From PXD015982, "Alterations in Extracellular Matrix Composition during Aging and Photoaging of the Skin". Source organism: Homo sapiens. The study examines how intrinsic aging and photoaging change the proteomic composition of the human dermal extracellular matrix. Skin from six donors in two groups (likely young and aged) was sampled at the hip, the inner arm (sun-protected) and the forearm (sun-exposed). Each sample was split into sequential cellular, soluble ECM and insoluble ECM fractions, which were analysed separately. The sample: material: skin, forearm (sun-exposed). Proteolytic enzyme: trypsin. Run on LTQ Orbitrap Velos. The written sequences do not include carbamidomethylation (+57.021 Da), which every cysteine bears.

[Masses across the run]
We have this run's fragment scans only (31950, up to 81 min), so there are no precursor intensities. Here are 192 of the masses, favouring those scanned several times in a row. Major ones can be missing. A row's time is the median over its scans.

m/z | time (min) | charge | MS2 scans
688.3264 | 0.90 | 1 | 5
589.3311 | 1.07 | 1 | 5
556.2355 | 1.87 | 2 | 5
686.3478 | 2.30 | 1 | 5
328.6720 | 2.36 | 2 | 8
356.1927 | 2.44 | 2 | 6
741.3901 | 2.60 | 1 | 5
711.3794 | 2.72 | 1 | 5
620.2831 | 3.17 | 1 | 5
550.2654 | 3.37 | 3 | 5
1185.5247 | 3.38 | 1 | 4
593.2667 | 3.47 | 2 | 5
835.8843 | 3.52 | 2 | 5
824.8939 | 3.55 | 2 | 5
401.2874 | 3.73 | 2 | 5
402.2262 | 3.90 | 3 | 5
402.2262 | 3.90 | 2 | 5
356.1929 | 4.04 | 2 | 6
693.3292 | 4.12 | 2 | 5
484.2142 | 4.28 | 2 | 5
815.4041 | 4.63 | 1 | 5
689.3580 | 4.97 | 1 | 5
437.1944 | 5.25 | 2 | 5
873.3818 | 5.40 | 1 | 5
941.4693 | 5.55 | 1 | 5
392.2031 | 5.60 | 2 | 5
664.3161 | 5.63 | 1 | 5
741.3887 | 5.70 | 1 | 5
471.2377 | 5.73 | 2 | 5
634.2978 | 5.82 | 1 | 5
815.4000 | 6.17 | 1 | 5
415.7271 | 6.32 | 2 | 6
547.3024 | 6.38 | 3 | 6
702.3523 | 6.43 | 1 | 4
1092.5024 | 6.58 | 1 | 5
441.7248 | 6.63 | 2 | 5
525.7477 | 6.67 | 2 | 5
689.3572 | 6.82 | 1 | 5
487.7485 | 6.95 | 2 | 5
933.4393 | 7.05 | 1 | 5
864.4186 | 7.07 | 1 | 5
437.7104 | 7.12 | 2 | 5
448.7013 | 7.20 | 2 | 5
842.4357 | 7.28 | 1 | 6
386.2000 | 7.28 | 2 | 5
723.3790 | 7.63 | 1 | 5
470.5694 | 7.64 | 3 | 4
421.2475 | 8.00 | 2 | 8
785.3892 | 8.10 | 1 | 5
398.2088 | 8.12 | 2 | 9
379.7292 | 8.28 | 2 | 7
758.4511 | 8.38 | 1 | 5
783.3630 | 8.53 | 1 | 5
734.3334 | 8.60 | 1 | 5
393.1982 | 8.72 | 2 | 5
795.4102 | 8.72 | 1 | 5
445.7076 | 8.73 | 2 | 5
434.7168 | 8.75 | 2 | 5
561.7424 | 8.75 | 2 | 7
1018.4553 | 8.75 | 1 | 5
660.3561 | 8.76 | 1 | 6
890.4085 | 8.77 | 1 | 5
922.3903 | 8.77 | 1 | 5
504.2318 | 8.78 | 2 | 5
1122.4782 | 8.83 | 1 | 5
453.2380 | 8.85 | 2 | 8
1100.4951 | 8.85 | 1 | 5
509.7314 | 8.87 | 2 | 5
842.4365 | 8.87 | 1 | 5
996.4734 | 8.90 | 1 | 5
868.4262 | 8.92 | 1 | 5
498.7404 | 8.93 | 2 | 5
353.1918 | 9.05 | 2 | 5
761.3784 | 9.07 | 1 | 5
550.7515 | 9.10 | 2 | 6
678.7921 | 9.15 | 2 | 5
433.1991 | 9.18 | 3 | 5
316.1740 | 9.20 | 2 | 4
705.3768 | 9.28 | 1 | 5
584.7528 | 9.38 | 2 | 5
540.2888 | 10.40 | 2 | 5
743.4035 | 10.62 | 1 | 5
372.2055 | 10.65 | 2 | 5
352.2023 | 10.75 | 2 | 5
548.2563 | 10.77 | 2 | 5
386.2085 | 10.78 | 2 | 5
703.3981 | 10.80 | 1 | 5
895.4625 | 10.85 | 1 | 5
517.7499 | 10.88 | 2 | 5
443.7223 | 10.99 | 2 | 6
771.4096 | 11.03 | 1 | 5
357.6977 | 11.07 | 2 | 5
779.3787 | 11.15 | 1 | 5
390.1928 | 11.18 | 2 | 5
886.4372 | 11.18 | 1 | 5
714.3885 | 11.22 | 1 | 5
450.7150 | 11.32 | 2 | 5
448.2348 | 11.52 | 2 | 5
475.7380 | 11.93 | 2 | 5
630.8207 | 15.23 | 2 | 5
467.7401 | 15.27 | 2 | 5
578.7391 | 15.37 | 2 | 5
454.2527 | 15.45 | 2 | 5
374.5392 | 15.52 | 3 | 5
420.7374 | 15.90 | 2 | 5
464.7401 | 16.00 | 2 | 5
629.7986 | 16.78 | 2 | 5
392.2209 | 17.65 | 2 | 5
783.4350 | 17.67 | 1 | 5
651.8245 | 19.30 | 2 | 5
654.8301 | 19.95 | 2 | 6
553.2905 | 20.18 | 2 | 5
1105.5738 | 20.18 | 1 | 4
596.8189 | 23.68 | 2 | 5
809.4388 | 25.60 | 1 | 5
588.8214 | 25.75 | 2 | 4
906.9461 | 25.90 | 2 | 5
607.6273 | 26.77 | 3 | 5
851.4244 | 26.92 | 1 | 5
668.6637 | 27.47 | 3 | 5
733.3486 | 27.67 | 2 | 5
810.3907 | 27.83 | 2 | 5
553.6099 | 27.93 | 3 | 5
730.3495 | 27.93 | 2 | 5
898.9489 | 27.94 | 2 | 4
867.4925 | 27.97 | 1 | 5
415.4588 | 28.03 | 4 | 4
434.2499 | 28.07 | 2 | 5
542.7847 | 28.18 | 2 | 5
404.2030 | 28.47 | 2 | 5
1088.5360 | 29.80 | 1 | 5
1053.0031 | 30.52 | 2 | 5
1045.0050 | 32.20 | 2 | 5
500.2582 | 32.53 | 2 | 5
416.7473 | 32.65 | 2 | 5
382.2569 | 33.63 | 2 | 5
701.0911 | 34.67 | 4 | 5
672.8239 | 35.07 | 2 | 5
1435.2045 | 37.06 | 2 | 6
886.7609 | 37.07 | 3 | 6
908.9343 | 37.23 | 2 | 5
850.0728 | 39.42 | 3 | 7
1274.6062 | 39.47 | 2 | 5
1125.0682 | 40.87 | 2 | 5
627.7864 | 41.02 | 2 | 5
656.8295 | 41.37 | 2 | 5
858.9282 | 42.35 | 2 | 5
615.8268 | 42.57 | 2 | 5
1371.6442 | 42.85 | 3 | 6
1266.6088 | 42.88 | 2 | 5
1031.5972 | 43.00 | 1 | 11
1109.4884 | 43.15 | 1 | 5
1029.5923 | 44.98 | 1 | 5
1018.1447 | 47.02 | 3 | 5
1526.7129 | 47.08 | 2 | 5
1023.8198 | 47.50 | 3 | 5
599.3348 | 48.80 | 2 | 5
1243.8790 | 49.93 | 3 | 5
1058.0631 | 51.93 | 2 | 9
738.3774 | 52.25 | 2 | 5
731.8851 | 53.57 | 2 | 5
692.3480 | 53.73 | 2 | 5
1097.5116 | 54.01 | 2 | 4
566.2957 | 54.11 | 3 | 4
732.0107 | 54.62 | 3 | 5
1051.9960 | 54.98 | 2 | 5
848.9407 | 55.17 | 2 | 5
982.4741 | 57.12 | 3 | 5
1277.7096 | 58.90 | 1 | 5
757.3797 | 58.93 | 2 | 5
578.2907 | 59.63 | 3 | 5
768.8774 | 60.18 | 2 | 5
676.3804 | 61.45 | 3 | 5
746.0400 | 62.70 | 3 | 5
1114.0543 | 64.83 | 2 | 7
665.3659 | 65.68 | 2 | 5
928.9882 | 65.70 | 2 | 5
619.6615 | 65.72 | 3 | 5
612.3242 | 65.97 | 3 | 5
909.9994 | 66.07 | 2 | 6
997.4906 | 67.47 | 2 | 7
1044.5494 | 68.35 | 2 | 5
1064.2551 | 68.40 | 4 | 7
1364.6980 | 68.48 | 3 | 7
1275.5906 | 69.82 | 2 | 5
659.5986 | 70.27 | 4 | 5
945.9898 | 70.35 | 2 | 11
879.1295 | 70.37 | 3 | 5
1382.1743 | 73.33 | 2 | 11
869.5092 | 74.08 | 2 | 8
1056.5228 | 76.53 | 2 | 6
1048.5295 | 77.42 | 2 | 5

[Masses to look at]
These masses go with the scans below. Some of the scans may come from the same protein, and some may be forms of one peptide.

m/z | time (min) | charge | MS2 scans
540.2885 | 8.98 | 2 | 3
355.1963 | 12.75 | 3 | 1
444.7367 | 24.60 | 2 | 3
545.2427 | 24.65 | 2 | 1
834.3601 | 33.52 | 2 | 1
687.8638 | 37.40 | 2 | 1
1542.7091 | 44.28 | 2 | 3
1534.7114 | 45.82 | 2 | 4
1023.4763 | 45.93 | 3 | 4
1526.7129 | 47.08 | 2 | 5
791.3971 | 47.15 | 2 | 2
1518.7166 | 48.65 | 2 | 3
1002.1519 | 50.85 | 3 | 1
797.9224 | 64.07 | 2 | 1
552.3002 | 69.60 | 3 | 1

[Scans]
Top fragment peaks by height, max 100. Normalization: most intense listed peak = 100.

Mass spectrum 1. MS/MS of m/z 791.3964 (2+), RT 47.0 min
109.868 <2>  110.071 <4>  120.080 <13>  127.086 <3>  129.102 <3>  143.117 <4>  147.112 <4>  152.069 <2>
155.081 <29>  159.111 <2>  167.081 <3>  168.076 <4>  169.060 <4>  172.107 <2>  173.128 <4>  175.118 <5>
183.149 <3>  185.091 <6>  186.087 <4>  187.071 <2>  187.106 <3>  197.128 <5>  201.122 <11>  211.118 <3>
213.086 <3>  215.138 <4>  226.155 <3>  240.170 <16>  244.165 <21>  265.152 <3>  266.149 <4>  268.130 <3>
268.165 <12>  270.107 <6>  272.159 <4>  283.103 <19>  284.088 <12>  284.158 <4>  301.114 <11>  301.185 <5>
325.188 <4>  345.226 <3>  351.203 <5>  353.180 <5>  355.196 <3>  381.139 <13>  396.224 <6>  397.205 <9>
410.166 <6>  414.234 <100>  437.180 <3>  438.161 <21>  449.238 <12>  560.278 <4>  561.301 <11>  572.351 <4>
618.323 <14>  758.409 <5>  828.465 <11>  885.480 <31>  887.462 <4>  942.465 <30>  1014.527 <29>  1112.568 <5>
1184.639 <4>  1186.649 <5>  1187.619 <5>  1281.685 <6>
Peak annotations: 147.112 -> y(1); 244.165 -> y(2); 301.185 -> y(3); 414.234 -> y(4); 561.301 -> y(5); 618.323 -> y(6); 828.465 -> y(8); 885.480 -> y(9); 1014.527 -> y(10); 1184.639 -> y(12); 1281.685 -> y(13); 186.087 -> b(2); 301.114 -> b(3); 129.102 -> y(1)-H2O; 226.155 -> y(2)-H2O; 284.158 -> y(3)-NH3; 396.224 -> y(4)-H2O; 397.205 -> y(4)-NH3; 168.076 -> b(2)-H2O; 169.060 -> b(2)-NH3; 283.103 -> b(3)-H2O; 284.088 -> b(3)-NH3; 381.139 -> b(4)-NH3; 437.180 -> b(5)-H2O; 438.161 -> b(5)-NH3; 127.086 -> internal PG-CO; 155.081 -> internal PG; 185.091 -> internal DP-CO; 187.071 -> internal EG; 213.086 -> internal DP; 268.130 -> internal P(ox)GP; 268.165 -> internal PGI; 270.107 -> internal GDP; 325.188 -> internal GPIG; 120.080 -> F immonium
Leading candidate: QGDPGIEGPIGFP(ox)GPK (prob. 90%)

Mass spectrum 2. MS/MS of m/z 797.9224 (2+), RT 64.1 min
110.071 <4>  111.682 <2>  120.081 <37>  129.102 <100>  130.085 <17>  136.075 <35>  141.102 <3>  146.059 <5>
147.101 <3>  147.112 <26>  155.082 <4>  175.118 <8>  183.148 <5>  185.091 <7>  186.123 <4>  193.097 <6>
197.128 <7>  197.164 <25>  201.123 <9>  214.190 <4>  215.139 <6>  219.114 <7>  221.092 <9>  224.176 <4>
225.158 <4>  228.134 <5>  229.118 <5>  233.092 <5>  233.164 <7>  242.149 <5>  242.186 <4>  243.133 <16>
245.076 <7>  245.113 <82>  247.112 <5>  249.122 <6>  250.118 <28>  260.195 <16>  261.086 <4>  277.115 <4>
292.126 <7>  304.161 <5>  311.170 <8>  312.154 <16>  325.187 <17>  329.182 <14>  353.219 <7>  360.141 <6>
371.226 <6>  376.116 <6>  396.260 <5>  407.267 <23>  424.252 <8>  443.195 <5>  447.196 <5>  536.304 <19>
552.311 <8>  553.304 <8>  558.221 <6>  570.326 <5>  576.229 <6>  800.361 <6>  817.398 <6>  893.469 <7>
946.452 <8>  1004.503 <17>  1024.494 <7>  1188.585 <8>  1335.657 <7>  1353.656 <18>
Peak annotations: 147.112 -> y(1); 260.195 -> y(2); 407.267 -> y(3); 536.304 -> y(4); 893.469 -> y(7); 1024.494 -> y(8); 1353.656 -> y(11); 242.186 -> b(2); 371.226 -> b(3); 817.398 -> b(7); 946.452 -> b(8); 1188.585 -> b(10); 1335.657 -> b(11); 129.102 -> y(1)-H2O; 130.085 -> y(1)-NH3; 224.176 -> b(2)-H2O; 225.158 -> b(2)-NH3; 353.219 -> b(3)-H2O; 214.190 -> a(2); 376.116 -> internal MDE; 120.081 -> F immonium
Leading candidate: KIESLMDEIEFLK (prob. 99%)

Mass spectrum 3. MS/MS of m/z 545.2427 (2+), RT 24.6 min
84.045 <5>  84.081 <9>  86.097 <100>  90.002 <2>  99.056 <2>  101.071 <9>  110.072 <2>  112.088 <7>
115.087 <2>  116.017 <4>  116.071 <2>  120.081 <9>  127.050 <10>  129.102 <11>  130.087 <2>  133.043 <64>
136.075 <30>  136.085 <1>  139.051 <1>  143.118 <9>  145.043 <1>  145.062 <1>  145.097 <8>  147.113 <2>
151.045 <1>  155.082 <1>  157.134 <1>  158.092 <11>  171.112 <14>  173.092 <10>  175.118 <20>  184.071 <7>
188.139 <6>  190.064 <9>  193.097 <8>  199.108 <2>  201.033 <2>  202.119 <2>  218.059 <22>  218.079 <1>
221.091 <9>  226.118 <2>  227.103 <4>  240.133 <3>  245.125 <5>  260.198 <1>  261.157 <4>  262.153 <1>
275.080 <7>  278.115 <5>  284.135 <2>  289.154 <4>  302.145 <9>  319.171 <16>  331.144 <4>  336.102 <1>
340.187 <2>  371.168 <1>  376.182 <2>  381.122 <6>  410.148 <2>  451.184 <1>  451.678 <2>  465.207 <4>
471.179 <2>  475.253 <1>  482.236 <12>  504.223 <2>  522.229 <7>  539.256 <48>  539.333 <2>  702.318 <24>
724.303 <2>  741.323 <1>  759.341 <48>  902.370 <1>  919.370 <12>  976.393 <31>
Peak annotations: 175.118 -> y(1); 262.153 -> y(2); 319.171 -> y(3); 482.236 -> y(4); 539.256 -> y(5); 702.318 -> y(6); 759.341 -> y(7); 919.370 -> y(8); 976.393 -> y(9); 171.112 -> b(2); 331.144 -> b(3); 158.092 -> y(1)-NH3; 245.125 -> y(2)-NH3; 302.145 -> y(3)-NH3; 465.207 -> y(4)-NH3; 522.229 -> y(5)-NH3; 741.323 -> y(7)-H2O; 371.168 -> y(7)-H2O^2; 451.184 -> y(8)-H2O^2; 451.678 -> y(8)-NH3^2; 143.118 -> a(2); 127.050 -> internal GS-H2O; 145.062 -> internal GS; 190.064 -> internal GC-CO; 193.097 -> internal GY-CO; 218.059 -> internal GC; 221.091 -> internal GY; 275.080 -> internal GCG; 278.115 -> internal GYG; 381.122 -> internal CGY; 86.097 -> L/I immonium; 112.088 -> R-NH3 immonium; 133.043 -> C(cam) immonium; 136.075 -> Y immonium
Leading candidate: LGCGYGYGSR (prob. 99%)

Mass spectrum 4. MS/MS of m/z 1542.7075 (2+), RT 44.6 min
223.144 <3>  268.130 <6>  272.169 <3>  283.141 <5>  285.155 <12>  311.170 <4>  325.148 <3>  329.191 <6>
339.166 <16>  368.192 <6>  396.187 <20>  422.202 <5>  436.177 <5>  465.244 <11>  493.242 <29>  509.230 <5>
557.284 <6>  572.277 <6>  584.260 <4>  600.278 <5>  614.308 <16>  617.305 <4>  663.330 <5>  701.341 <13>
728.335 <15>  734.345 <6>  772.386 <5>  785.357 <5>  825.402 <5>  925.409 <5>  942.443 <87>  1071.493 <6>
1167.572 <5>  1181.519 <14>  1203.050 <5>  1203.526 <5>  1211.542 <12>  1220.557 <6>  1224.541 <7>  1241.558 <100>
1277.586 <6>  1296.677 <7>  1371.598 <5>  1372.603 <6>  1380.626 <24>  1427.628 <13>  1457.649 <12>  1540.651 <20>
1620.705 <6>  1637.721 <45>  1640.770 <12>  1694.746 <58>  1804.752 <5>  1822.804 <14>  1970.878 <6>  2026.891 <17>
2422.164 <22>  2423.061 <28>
Peak annotations: 272.169 -> y(2); 329.191 -> y(3); 557.284 -> y(5); 614.308 -> y(6); 701.341 -> y(7); 772.386 -> y(8); 942.443 -> y(10); 1071.493 -> y(11); 1241.558 -> y(13); 1427.628 -> y(15); 1540.651 -> y(16); 1637.721 -> y(17); 1694.746 -> y(18); 1822.804 -> y(19); 2026.891 -> y(21); 1211.542 -> y(25)^2; 1372.603 -> y(29)^2; 1457.649 -> y(31)^2; 925.409 -> y(10)-NH3; 1224.541 -> y(13)-NH3; 1620.705 -> y(17)-NH3; 1203.050 -> y(25)-NH3^2; 1640.770 -> b(18)-NH3; 268.130 -> internal P(ox)GP; 283.141 -> internal GPQ; 325.148 -> internal GPP(ox)G; 339.166 -> internal PGAP(ox); 396.187 -> internal P(ox)GPQ; 422.202 -> internal P(ox)GPPG; 493.242 -> internal P(ox)GPPGA; 600.278 -> internal P(ox)GPQGF
Leading candidate: GLP(ox)GPPGAP(ox)GPQGFQGPP(ox)GEP(ox)GEP(ox)GASGPMGPR (prob. 50%) or GLPGP(ox)PGAP(ox)GPQGFQGPP(ox)GEP(ox)GEP(ox)GASGPMGPR (prob. 10%) or GLP(ox)GPP(ox)GAPGPQGFQGPP(ox)GEP(ox)GEP(ox)GASGPMGPR (prob. 10%) or another sequence or form (prob. 30%)

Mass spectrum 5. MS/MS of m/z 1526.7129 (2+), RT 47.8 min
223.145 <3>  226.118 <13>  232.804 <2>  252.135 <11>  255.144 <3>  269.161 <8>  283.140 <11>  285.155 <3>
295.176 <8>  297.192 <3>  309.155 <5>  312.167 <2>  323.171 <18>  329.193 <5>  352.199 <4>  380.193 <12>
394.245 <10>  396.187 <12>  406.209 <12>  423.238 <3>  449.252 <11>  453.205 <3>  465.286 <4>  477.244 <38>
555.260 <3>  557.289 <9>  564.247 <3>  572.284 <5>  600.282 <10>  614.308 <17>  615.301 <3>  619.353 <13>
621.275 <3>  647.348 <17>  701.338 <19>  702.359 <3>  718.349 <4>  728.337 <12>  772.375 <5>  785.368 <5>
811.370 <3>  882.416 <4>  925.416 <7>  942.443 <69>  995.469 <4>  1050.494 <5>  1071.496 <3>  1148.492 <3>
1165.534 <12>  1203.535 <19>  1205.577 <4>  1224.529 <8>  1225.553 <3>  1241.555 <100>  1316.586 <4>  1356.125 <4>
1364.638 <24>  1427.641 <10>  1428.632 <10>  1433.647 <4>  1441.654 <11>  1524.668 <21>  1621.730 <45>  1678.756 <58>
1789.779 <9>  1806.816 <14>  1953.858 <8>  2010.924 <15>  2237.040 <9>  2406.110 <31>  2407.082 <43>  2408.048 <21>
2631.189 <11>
Peak annotations: 329.193 -> y(3); 557.289 -> y(5); 614.308 -> y(6); 701.338 -> y(7); 772.375 -> y(8); 942.443 -> y(10); 1071.496 -> y(11); 1241.555 -> y(13); 1427.641 -> y(15); 1524.668 -> y(16); 1621.730 -> y(17); 811.370 -> y(17)^2; 1678.756 -> y(18); 1806.816 -> y(19); 1953.858 -> y(20); 2010.924 -> y(21); 2406.110 -> y(25); 1203.535 -> y(25)^2; 2631.189 -> y(28); 1364.638 -> y(29)^2; 1441.654 -> y(31)^2; 647.348 -> b(8); 255.144 -> y(2)-NH3; 312.167 -> y(3)-NH3; 925.416 -> y(10)-NH3; 1224.529 -> y(13)-NH3; 1789.779 -> y(19)-NH3; 1356.125 -> y(29)-NH3^2; 619.353 -> a(8); 226.118 -> internal PQ; 252.135 -> internal PGP; 283.140 -> internal GPQ; 309.155 -> internal GPPG; 323.171 -> internal PPGA; 380.193 -> internal QGPP; 396.187 -> internal P(ox)GPQ; 406.209 -> internal PGPPG; 477.244 -> internal PGPPGA; 600.282 -> internal P(ox)GPQGF; 1428.632 -> y(15)+i
Leading candidate: GLPGPPGAP(ox)GPQGFQGPPGEP(ox)GEP(ox)GASGPMGPR (prob. 65%) or another sequence or form (prob. 35%)

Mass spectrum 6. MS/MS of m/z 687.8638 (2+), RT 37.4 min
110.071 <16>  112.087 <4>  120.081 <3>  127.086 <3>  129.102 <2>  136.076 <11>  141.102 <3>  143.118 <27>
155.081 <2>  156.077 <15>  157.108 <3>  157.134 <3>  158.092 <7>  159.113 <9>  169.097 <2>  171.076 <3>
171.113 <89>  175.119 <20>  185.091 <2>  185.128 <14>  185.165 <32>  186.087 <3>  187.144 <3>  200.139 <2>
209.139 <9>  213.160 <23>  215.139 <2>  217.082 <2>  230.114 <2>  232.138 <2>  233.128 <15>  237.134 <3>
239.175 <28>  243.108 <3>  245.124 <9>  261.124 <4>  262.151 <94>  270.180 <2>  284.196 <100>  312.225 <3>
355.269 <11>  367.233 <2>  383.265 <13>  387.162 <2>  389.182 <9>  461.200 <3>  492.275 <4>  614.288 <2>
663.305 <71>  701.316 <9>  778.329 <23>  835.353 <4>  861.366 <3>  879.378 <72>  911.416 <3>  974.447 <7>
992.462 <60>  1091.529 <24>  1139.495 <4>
Peak annotations: 175.119 -> y(1); 262.151 -> y(2); 663.305 -> y(6); 778.329 -> y(7); 879.378 -> y(8); 992.462 -> y(9); 1091.529 -> y(10); 171.113 -> b(2); 284.196 -> b(3); 383.265 -> b(4); 157.108 -> y(1)-H2O; 158.092 -> y(1)-NH3; 245.124 -> y(2)-NH3; 461.200 -> y(4)-NH3; 861.366 -> y(8)-H2O; 974.447 -> y(9)-H2O; 143.118 -> a(2); 355.269 -> a(4); 157.134 -> internal AL-CO; 185.128 -> internal AL; 185.165 -> internal LV-CO; 186.087 -> internal GQ; 187.144 -> internal IT-CO; 213.160 -> internal LV; 215.139 -> internal IT; 217.082 -> internal TD; 230.114 -> internal QT; 112.087 -> R-NH3 immonium
Leading candidate: VALVITDGQTDSR (prob. 99%)

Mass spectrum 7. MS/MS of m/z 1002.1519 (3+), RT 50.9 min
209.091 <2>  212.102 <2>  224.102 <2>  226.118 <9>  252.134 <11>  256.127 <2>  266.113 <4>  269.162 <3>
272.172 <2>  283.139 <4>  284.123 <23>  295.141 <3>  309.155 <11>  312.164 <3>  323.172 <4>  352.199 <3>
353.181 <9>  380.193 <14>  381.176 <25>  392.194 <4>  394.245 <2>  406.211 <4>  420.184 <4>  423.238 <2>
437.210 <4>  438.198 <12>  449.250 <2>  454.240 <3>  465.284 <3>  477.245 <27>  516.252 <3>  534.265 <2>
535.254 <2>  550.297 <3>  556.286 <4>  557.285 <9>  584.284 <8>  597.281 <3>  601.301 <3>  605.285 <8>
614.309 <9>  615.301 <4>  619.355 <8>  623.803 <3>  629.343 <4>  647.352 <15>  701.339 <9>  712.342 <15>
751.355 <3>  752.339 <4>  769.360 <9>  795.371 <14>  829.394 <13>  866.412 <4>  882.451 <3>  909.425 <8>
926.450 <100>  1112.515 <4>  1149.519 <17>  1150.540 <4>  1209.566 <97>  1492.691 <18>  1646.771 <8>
Peak annotations: 272.172 -> y(2); 557.285 -> y(5); 614.309 -> y(6); 701.339 -> y(7); 829.394 -> y(9); 926.450 -> y(10); 1112.515 -> y(12); 1209.566 -> y(13); 605.285 -> y(13)^2; 1492.691 -> y(16); 795.371 -> y(17)^2; 1646.771 -> y(18); 647.352 -> b(8); 312.164 -> y(3)-NH3; 597.281 -> y(6)-NH3; 909.425 -> y(10)-NH3; 629.343 -> b(8)-H2O; 619.355 -> a(8); 226.118 -> internal PQ; 252.134 -> internal PGP; 266.113 -> internal PGE-H2O; 283.139 -> internal GPQ; 284.123 -> internal PGE; 309.155 -> internal GPPG; 323.172 -> internal PPGA; 380.193 -> internal PGPQ; 381.176 -> internal PPGE; 406.211 -> internal PGPPG; 437.210 -> internal PGPQG; 438.198 -> internal PGEPG; 477.245 -> internal PGPPGA; 535.254 -> internal PPGEPG; 584.284 -> internal PGPQGF
Leading candidate: GLPGPPGAPGPQGFQGPPGEPGEPGASGPMGPR (prob. 90%)

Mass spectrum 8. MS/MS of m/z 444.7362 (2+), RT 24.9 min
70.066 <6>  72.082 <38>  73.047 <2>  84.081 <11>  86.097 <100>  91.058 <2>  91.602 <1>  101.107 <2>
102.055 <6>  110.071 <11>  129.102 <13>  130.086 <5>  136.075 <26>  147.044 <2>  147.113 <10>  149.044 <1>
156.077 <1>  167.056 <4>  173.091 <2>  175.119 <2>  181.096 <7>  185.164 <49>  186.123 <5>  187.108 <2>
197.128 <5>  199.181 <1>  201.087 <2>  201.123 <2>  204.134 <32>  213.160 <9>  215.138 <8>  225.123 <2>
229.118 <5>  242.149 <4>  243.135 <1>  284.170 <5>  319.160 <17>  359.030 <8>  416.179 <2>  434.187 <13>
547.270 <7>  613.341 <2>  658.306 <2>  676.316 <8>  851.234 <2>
Peak annotations: none
Leading candidate: unassigned

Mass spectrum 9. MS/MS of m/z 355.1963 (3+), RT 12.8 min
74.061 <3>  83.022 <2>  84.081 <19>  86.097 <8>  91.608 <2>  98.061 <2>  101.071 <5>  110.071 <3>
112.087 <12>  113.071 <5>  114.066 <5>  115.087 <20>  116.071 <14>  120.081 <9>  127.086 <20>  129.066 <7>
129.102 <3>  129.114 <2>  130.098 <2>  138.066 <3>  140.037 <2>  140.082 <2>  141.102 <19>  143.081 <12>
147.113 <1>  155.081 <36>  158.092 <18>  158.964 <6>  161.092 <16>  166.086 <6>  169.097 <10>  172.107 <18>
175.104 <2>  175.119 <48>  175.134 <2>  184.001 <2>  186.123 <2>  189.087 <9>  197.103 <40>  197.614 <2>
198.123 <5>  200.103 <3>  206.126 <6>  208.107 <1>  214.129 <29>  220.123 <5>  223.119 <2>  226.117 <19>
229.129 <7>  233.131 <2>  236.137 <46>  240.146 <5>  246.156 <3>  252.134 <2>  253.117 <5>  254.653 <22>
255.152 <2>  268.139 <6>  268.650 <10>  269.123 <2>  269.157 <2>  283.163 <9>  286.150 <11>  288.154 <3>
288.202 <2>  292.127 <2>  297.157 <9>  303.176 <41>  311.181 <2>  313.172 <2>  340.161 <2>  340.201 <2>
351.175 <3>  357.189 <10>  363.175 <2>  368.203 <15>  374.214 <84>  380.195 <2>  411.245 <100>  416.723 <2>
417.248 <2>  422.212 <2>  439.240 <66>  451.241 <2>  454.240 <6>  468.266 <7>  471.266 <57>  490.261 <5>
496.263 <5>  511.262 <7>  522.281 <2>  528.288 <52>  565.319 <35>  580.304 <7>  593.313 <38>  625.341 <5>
Peak annotations: 175.119 -> y(1); 246.156 -> y(2); 303.176 -> y(3); 374.214 -> y(4); 471.266 -> y(5); 236.137 -> y(5)^2; 528.288 -> y(6); 625.341 -> y(7); 313.172 -> y(7)^2; 214.129 -> b(2); 311.181 -> b(3); 368.203 -> b(4); 439.240 -> b(5); 220.123 -> b(5)^2; 268.650 -> b(6)^2; 593.313 -> b(7); 297.157 -> b(7)^2; 158.092 -> y(1)-NH3; 229.129 -> y(2)-NH3; 286.150 -> y(3)-NH3; 357.189 -> y(4)-NH3; 454.240 -> y(5)-NH3; 511.262 -> y(6)-NH3; 197.103 -> b(2)-NH3; 351.175 -> b(4)-NH3; 422.212 -> b(5)-NH3; 288.154 -> b(7)-H2O^2; 411.245 -> a(5); 565.319 -> a(7); 101.071 -> internal GA-CO; 127.086 -> internal PG-CO; 129.066 -> internal GA; 141.102 -> internal AP-CO; 155.081 -> internal PG; 169.097 -> internal AP; 200.103 -> internal AGA; 226.117 -> internal PGA; 252.134 -> internal PGP; 380.195 -> internal PGAPG; 112.087 -> R-NH3 immonium; 129.114 -> R immonium
Leading candidate: GRPGAPGPAGAR (prob. 99%)

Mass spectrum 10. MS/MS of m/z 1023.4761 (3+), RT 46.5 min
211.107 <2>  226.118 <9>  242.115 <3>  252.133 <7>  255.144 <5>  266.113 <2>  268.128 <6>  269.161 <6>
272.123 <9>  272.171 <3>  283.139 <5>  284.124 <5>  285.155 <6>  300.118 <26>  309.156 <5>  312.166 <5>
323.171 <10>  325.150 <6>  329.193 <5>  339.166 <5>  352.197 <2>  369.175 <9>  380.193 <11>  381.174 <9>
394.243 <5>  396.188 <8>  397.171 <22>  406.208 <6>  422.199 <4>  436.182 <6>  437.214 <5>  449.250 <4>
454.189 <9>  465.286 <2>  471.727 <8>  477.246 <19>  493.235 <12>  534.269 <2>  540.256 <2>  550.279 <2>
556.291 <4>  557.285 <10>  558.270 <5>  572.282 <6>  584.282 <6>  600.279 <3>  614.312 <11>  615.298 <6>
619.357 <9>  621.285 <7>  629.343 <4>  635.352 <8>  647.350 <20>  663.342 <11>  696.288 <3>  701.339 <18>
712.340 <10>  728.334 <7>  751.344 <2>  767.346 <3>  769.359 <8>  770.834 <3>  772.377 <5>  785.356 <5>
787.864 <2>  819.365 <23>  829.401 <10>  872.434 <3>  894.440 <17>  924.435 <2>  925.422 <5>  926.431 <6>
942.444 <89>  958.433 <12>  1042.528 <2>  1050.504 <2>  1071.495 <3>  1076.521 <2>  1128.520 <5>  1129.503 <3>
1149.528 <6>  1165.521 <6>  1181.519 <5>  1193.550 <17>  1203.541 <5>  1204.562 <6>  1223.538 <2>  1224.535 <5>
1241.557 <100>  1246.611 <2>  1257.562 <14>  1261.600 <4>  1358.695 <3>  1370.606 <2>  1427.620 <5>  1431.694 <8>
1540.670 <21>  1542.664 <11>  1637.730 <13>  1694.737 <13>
Peak annotations: 272.171 -> y(2); 329.193 -> y(3); 557.285 -> y(5); 614.312 -> y(6); 701.339 -> y(7); 772.377 -> y(8); 829.401 -> y(9); 942.444 -> y(10); 471.727 -> y(10)^2; 1071.495 -> y(11); 1128.520 -> y(12); 1241.557 -> y(13); 621.285 -> y(13)^2; 1370.606 -> y(14); 1427.620 -> y(15); 1540.670 -> y(16); 770.834 -> y(16)^2; 1637.730 -> y(17); 819.365 -> y(17)^2; 1694.737 -> y(18); 647.350 -> b(8); 1042.528 -> b(12); 1246.611 -> b(14); 1431.694 -> b(16); 255.144 -> y(2)-NH3; 312.166 -> y(3)-NH3; 540.256 -> y(5)-NH3; 924.435 -> y(10)-H2O; 925.422 -> y(10)-NH3; 1223.538 -> y(13)-H2O; 1224.535 -> y(13)-NH3; 629.343 -> b(8)-H2O; 619.357 -> a(8); 211.107 -> internal PP(ox); 226.118 -> internal PQ; 242.115 -> internal GAP(ox); 252.133 -> internal PGP; 268.128 -> internal P(ox)GP; 283.139 -> internal GPQ; 300.118 -> internal P(ox)GE; 309.156 -> internal GPPG; 323.171 -> internal PPGA; 325.150 -> internal GPP(ox)G; 339.166 -> internal PGAP(ox); 396.188 -> internal P(ox)GPQ; 397.171 -> internal PP(ox)GE; 406.208 -> internal PGPPG; 477.246 -> internal PGPPGA; 558.270 -> internal PQGFQ; 600.279 -> internal P(ox)GPQGF; 926.431 -> y(10)-NH3+i
Leading candidate: GLPGPPGAP(ox)GPQGFQGPP(ox)GEP(ox)GEP(ox)GASGPMGPR (prob. 30%) or GLP(ox)GPPGAPGPQGFQGPP(ox)GEP(ox)GEP(ox)GASGPMGPR (prob. 30%) or another sequence or form (prob. 40%)

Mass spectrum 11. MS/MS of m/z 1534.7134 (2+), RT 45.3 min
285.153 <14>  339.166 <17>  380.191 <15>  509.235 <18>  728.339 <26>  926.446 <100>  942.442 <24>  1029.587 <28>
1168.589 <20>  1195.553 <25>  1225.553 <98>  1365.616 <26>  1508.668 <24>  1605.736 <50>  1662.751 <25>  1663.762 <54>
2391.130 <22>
Peak annotations: 926.446 -> y(10); 1225.553 -> y(13); 1508.668 -> y(16); 1605.736 -> y(17); 1662.751 -> y(18); 1195.553 -> y(25)^2; 339.166 -> internal PP(ox)GA; 380.191 -> internal QGPP; 509.235 -> internal P(ox)GPP(ox)GA
Leading candidate: GLP(ox)GPP(ox)GAP(ox)GPQGFQGPPGEP(ox)GEPGASGPMGPR (prob. 30%) or another sequence or form (prob. 70%)

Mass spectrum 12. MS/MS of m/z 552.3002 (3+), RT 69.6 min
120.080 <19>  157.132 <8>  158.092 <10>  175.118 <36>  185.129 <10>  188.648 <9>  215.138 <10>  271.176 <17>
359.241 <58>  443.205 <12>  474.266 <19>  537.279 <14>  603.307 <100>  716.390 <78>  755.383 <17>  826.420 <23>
Peak annotations: 175.118 -> y(1); 359.241 -> y(3); 474.266 -> y(4); 603.307 -> y(5); 716.390 -> y(6); 537.279 -> b(5); 755.383 -> b(7); 826.420 -> b(8); 158.092 -> y(1)-NH3; 271.176 -> y(2)-NH3; 157.132 -> internal AL-CO; 185.129 -> internal AL; 443.205 -> internal HSAF; 120.080 -> F immonium
Leading candidate: QLHSAFAALLEDALR (prob. 99%)

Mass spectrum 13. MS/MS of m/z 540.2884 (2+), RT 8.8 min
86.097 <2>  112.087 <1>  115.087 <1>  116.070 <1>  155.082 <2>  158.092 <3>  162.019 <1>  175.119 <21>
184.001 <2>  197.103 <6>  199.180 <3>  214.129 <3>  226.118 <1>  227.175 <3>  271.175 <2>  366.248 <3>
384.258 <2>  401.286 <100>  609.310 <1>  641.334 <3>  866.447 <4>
Peak annotations: 175.119 -> y(1); 641.334 -> y(7); 866.447 -> y(10); 214.129 -> b(2); 609.310 -> b(7); 158.092 -> y(1)-NH3; 197.103 -> b(2)-NH3; 226.118 -> internal PGA; 112.087 -> R-NH3 immonium
Leading candidate: GRPGAP(ox)GPAGAR (prob. 35%) or another sequence or form (prob. 65%)

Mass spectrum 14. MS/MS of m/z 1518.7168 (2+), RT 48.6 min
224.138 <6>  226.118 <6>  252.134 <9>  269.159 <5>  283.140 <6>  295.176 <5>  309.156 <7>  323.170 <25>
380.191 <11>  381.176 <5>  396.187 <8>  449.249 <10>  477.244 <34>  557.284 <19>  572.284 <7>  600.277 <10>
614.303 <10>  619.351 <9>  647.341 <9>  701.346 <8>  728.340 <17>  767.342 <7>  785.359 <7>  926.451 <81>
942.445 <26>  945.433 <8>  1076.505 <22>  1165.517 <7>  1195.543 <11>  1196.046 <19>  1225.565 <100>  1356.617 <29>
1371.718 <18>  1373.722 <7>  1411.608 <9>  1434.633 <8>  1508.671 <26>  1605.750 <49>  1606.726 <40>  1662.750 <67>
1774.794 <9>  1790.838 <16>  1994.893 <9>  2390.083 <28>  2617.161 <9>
Peak annotations: 557.284 -> y(5); 614.303 -> y(6); 701.346 -> y(7); 926.451 -> y(10); 1225.565 -> y(13); 1411.608 -> y(15); 1508.671 -> y(16); 1605.750 -> y(17); 1662.750 -> y(18); 1790.838 -> y(19); 1994.893 -> y(21); 2390.083 -> y(25); 1195.543 -> y(25)^2; 1356.617 -> y(29)^2; 647.341 -> b(8); 619.351 -> a(8); 226.118 -> internal PQ; 252.134 -> internal PGP; 283.140 -> internal GPQ; 309.156 -> internal GPPG; 323.170 -> internal PPGA; 380.191 -> internal QGPP; 381.176 -> internal PPGE; 396.187 -> internal P(ox)GPQ; 477.244 -> internal PGPPGA; 600.277 -> internal P(ox)GPQGF; 1196.046 -> y(25)^2+i
Leading candidate: GLPGPPGAP(ox)GPQGFQGPPGEP(ox)GEPGASGPMGPR (prob. 30%) or another sequence or form (prob. 70%)

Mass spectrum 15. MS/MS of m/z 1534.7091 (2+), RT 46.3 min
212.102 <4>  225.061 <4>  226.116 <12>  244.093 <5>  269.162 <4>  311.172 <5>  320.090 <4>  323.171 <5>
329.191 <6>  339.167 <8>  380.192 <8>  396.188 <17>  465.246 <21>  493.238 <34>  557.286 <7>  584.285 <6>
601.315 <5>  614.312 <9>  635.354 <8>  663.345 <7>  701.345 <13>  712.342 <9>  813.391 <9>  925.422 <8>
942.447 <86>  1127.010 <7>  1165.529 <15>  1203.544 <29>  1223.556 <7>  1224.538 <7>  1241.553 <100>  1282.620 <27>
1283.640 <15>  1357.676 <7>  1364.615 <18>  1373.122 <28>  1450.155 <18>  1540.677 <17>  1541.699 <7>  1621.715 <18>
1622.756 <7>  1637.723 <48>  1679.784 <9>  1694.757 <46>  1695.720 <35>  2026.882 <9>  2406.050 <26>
Peak annotations: 329.191 -> y(3); 557.286 -> y(5); 614.312 -> y(6); 701.345 -> y(7); 942.447 -> y(10); 1241.553 -> y(13); 1540.677 -> y(16); 1637.723 -> y(17); 1694.757 -> y(18); 2026.882 -> y(21); 2406.050 -> y(25); 1203.544 -> y(25)^2; 1364.615 -> y(29)^2; 663.345 -> b(8); 925.422 -> y(10)-NH3; 1223.556 -> y(13)-H2O; 1224.538 -> y(13)-NH3; 323.171 -> b(4)-H2O; 1357.676 -> b(15)-NH3; 635.354 -> a(8); 380.192 -> internal PGPQ; 396.188 -> internal QGPP(ox); 493.238 -> internal P(ox)GPPGA; 584.285 -> internal PGPQGF
Leading candidate: GLP(ox)GPPGAPGPQGFQGPP(ox)GEP(ox)GEP(ox)GASGPMGPR (prob. 35%) or another sequence or form (prob. 65%)

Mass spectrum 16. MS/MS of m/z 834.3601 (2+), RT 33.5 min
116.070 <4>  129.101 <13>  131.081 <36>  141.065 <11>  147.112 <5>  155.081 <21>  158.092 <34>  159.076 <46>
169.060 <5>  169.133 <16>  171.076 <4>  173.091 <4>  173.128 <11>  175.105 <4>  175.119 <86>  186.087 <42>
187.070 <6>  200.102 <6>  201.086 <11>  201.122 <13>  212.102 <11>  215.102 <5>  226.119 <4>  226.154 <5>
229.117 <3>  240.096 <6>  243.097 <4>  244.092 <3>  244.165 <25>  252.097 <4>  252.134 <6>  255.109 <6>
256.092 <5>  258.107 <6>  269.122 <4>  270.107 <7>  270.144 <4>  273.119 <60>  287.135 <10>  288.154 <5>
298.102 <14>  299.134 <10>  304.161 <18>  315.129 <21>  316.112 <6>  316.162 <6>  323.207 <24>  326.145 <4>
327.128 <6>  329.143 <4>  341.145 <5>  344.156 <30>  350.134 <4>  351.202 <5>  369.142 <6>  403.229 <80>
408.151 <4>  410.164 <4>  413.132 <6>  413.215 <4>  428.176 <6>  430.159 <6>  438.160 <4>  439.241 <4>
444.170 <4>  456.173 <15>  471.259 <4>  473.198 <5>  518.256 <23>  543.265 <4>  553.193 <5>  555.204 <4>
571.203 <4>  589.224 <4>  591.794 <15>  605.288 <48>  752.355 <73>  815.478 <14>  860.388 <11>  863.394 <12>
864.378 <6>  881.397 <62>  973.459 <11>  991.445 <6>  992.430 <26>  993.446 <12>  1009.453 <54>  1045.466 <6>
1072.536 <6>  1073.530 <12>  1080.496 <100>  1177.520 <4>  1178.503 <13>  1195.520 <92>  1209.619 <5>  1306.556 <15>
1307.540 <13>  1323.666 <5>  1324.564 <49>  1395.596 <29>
Peak annotations: 175.119 -> y(1); 304.161 -> y(2); 403.229 -> y(3); 518.256 -> y(4); 605.288 -> y(5); 752.355 -> y(6); 881.397 -> y(7); 1009.453 -> y(8); 1080.496 -> y(9); 1195.520 -> y(10); 1324.564 -> y(11); 1395.596 -> y(12); 159.076 -> b(2); 273.119 -> b(3); 344.156 -> b(4); 473.198 -> b(5); 158.092 -> y(1)-NH3; 287.135 -> y(2)-NH3; 863.394 -> y(7)-H2O; 864.378 -> y(7)-NH3; 991.445 -> y(8)-H2O; 992.430 -> y(8)-NH3; 1177.520 -> y(10)-H2O; 1178.503 -> y(10)-NH3; 1306.556 -> y(11)-H2O; 1307.540 -> y(11)-NH3; 141.065 -> b(2)-H2O; 255.109 -> b(3)-H2O; 256.092 -> b(3)-NH3; 326.145 -> b(4)-H2O; 327.128 -> b(4)-NH3; 456.173 -> b(5)-NH3; 571.203 -> b(6)-NH3; 131.081 -> a(2); 316.162 -> a(4); 173.091 -> internal AE-CO; 186.087 -> internal AN; 187.070 -> internal DA; 200.102 -> internal AQ; 201.086 -> internal AE; 201.122 -> internal VE-CO; 215.102 -> internal DV; 229.117 -> internal VE; 240.096 -> internal QE-H2O; 258.107 -> internal QE; 298.102 -> internal AED-H2O; 315.129 -> internal NAE; 316.112 -> internal AED; 329.143 -> internal AQE; 350.134 -> internal FSD; 430.159 -> internal NAED; 444.170 -> internal EDAQ
Leading candidate: SANAEDAQEFSDVER (prob. 99%)

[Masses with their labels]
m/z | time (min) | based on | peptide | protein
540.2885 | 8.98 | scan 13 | GRPGAP(ox)GPAGAR (only a guess) | COL1A1, if the peptide is right
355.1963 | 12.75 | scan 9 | GRPGAPGPAGAR | COL1A1
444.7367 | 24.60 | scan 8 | unlabelled | -
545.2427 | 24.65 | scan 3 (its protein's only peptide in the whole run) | LGCGYGYGSR | KRTAP6-1 (or a close relative) (rests on one peptide)
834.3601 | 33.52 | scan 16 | SANAEDAQEFSDVER | S100A14
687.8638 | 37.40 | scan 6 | VALVITDGQTDSR | COL28A1
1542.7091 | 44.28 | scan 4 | GLP(ox)GPPGAP(ox)GPQGFQGPP(ox)GEP(ox)GEP(ox)GASGPMGPR (uncertain) | COL1A1, if the peptide is right
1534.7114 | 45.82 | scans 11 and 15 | GLP(ox)GPPGAPGPQGFQGPP(ox)GEP(ox)GEP(ox)GASGPMGPR (only a guess) | COL1A1, if the peptide is right
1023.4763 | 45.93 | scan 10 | GLPGPPGAP(ox)GPQGFQGPP(ox)GEP(ox)GEP(ox)GASGPMGPR (only a guess) | COL1A1, if the peptide is right
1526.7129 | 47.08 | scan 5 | GLPGPPGAP(ox)GPQGFQGPPGEP(ox)GEP(ox)GASGPMGPR (uncertain) | COL1A1, if the peptide is right
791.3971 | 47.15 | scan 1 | QGDPGIEGPIGFP(ox)GPK | COL6A2
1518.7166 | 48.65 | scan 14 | GLPGPPGAP(ox)GPQGFQGPPGEP(ox)GEPGASGPMGPR (only a guess) | COL1A1, if the peptide is right
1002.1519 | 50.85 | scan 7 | GLPGPPGAPGPQGFQGPPGEPGEPGASGPMGPR | COL1A1
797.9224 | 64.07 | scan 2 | KIESLMDEIEFLK | PRPH
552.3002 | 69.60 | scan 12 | QLHSAFAALLEDALR | MMRN2

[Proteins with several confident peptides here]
- Scans 7 and 9: 2 peptides of Collagen alpha-1(I) chain (COL1A1, P02452). These scans cover residues 188-220 and 311-322 of its 1464 residues. Scans 4, 5, 10, 11, 13, 14 and 15 may belong here too.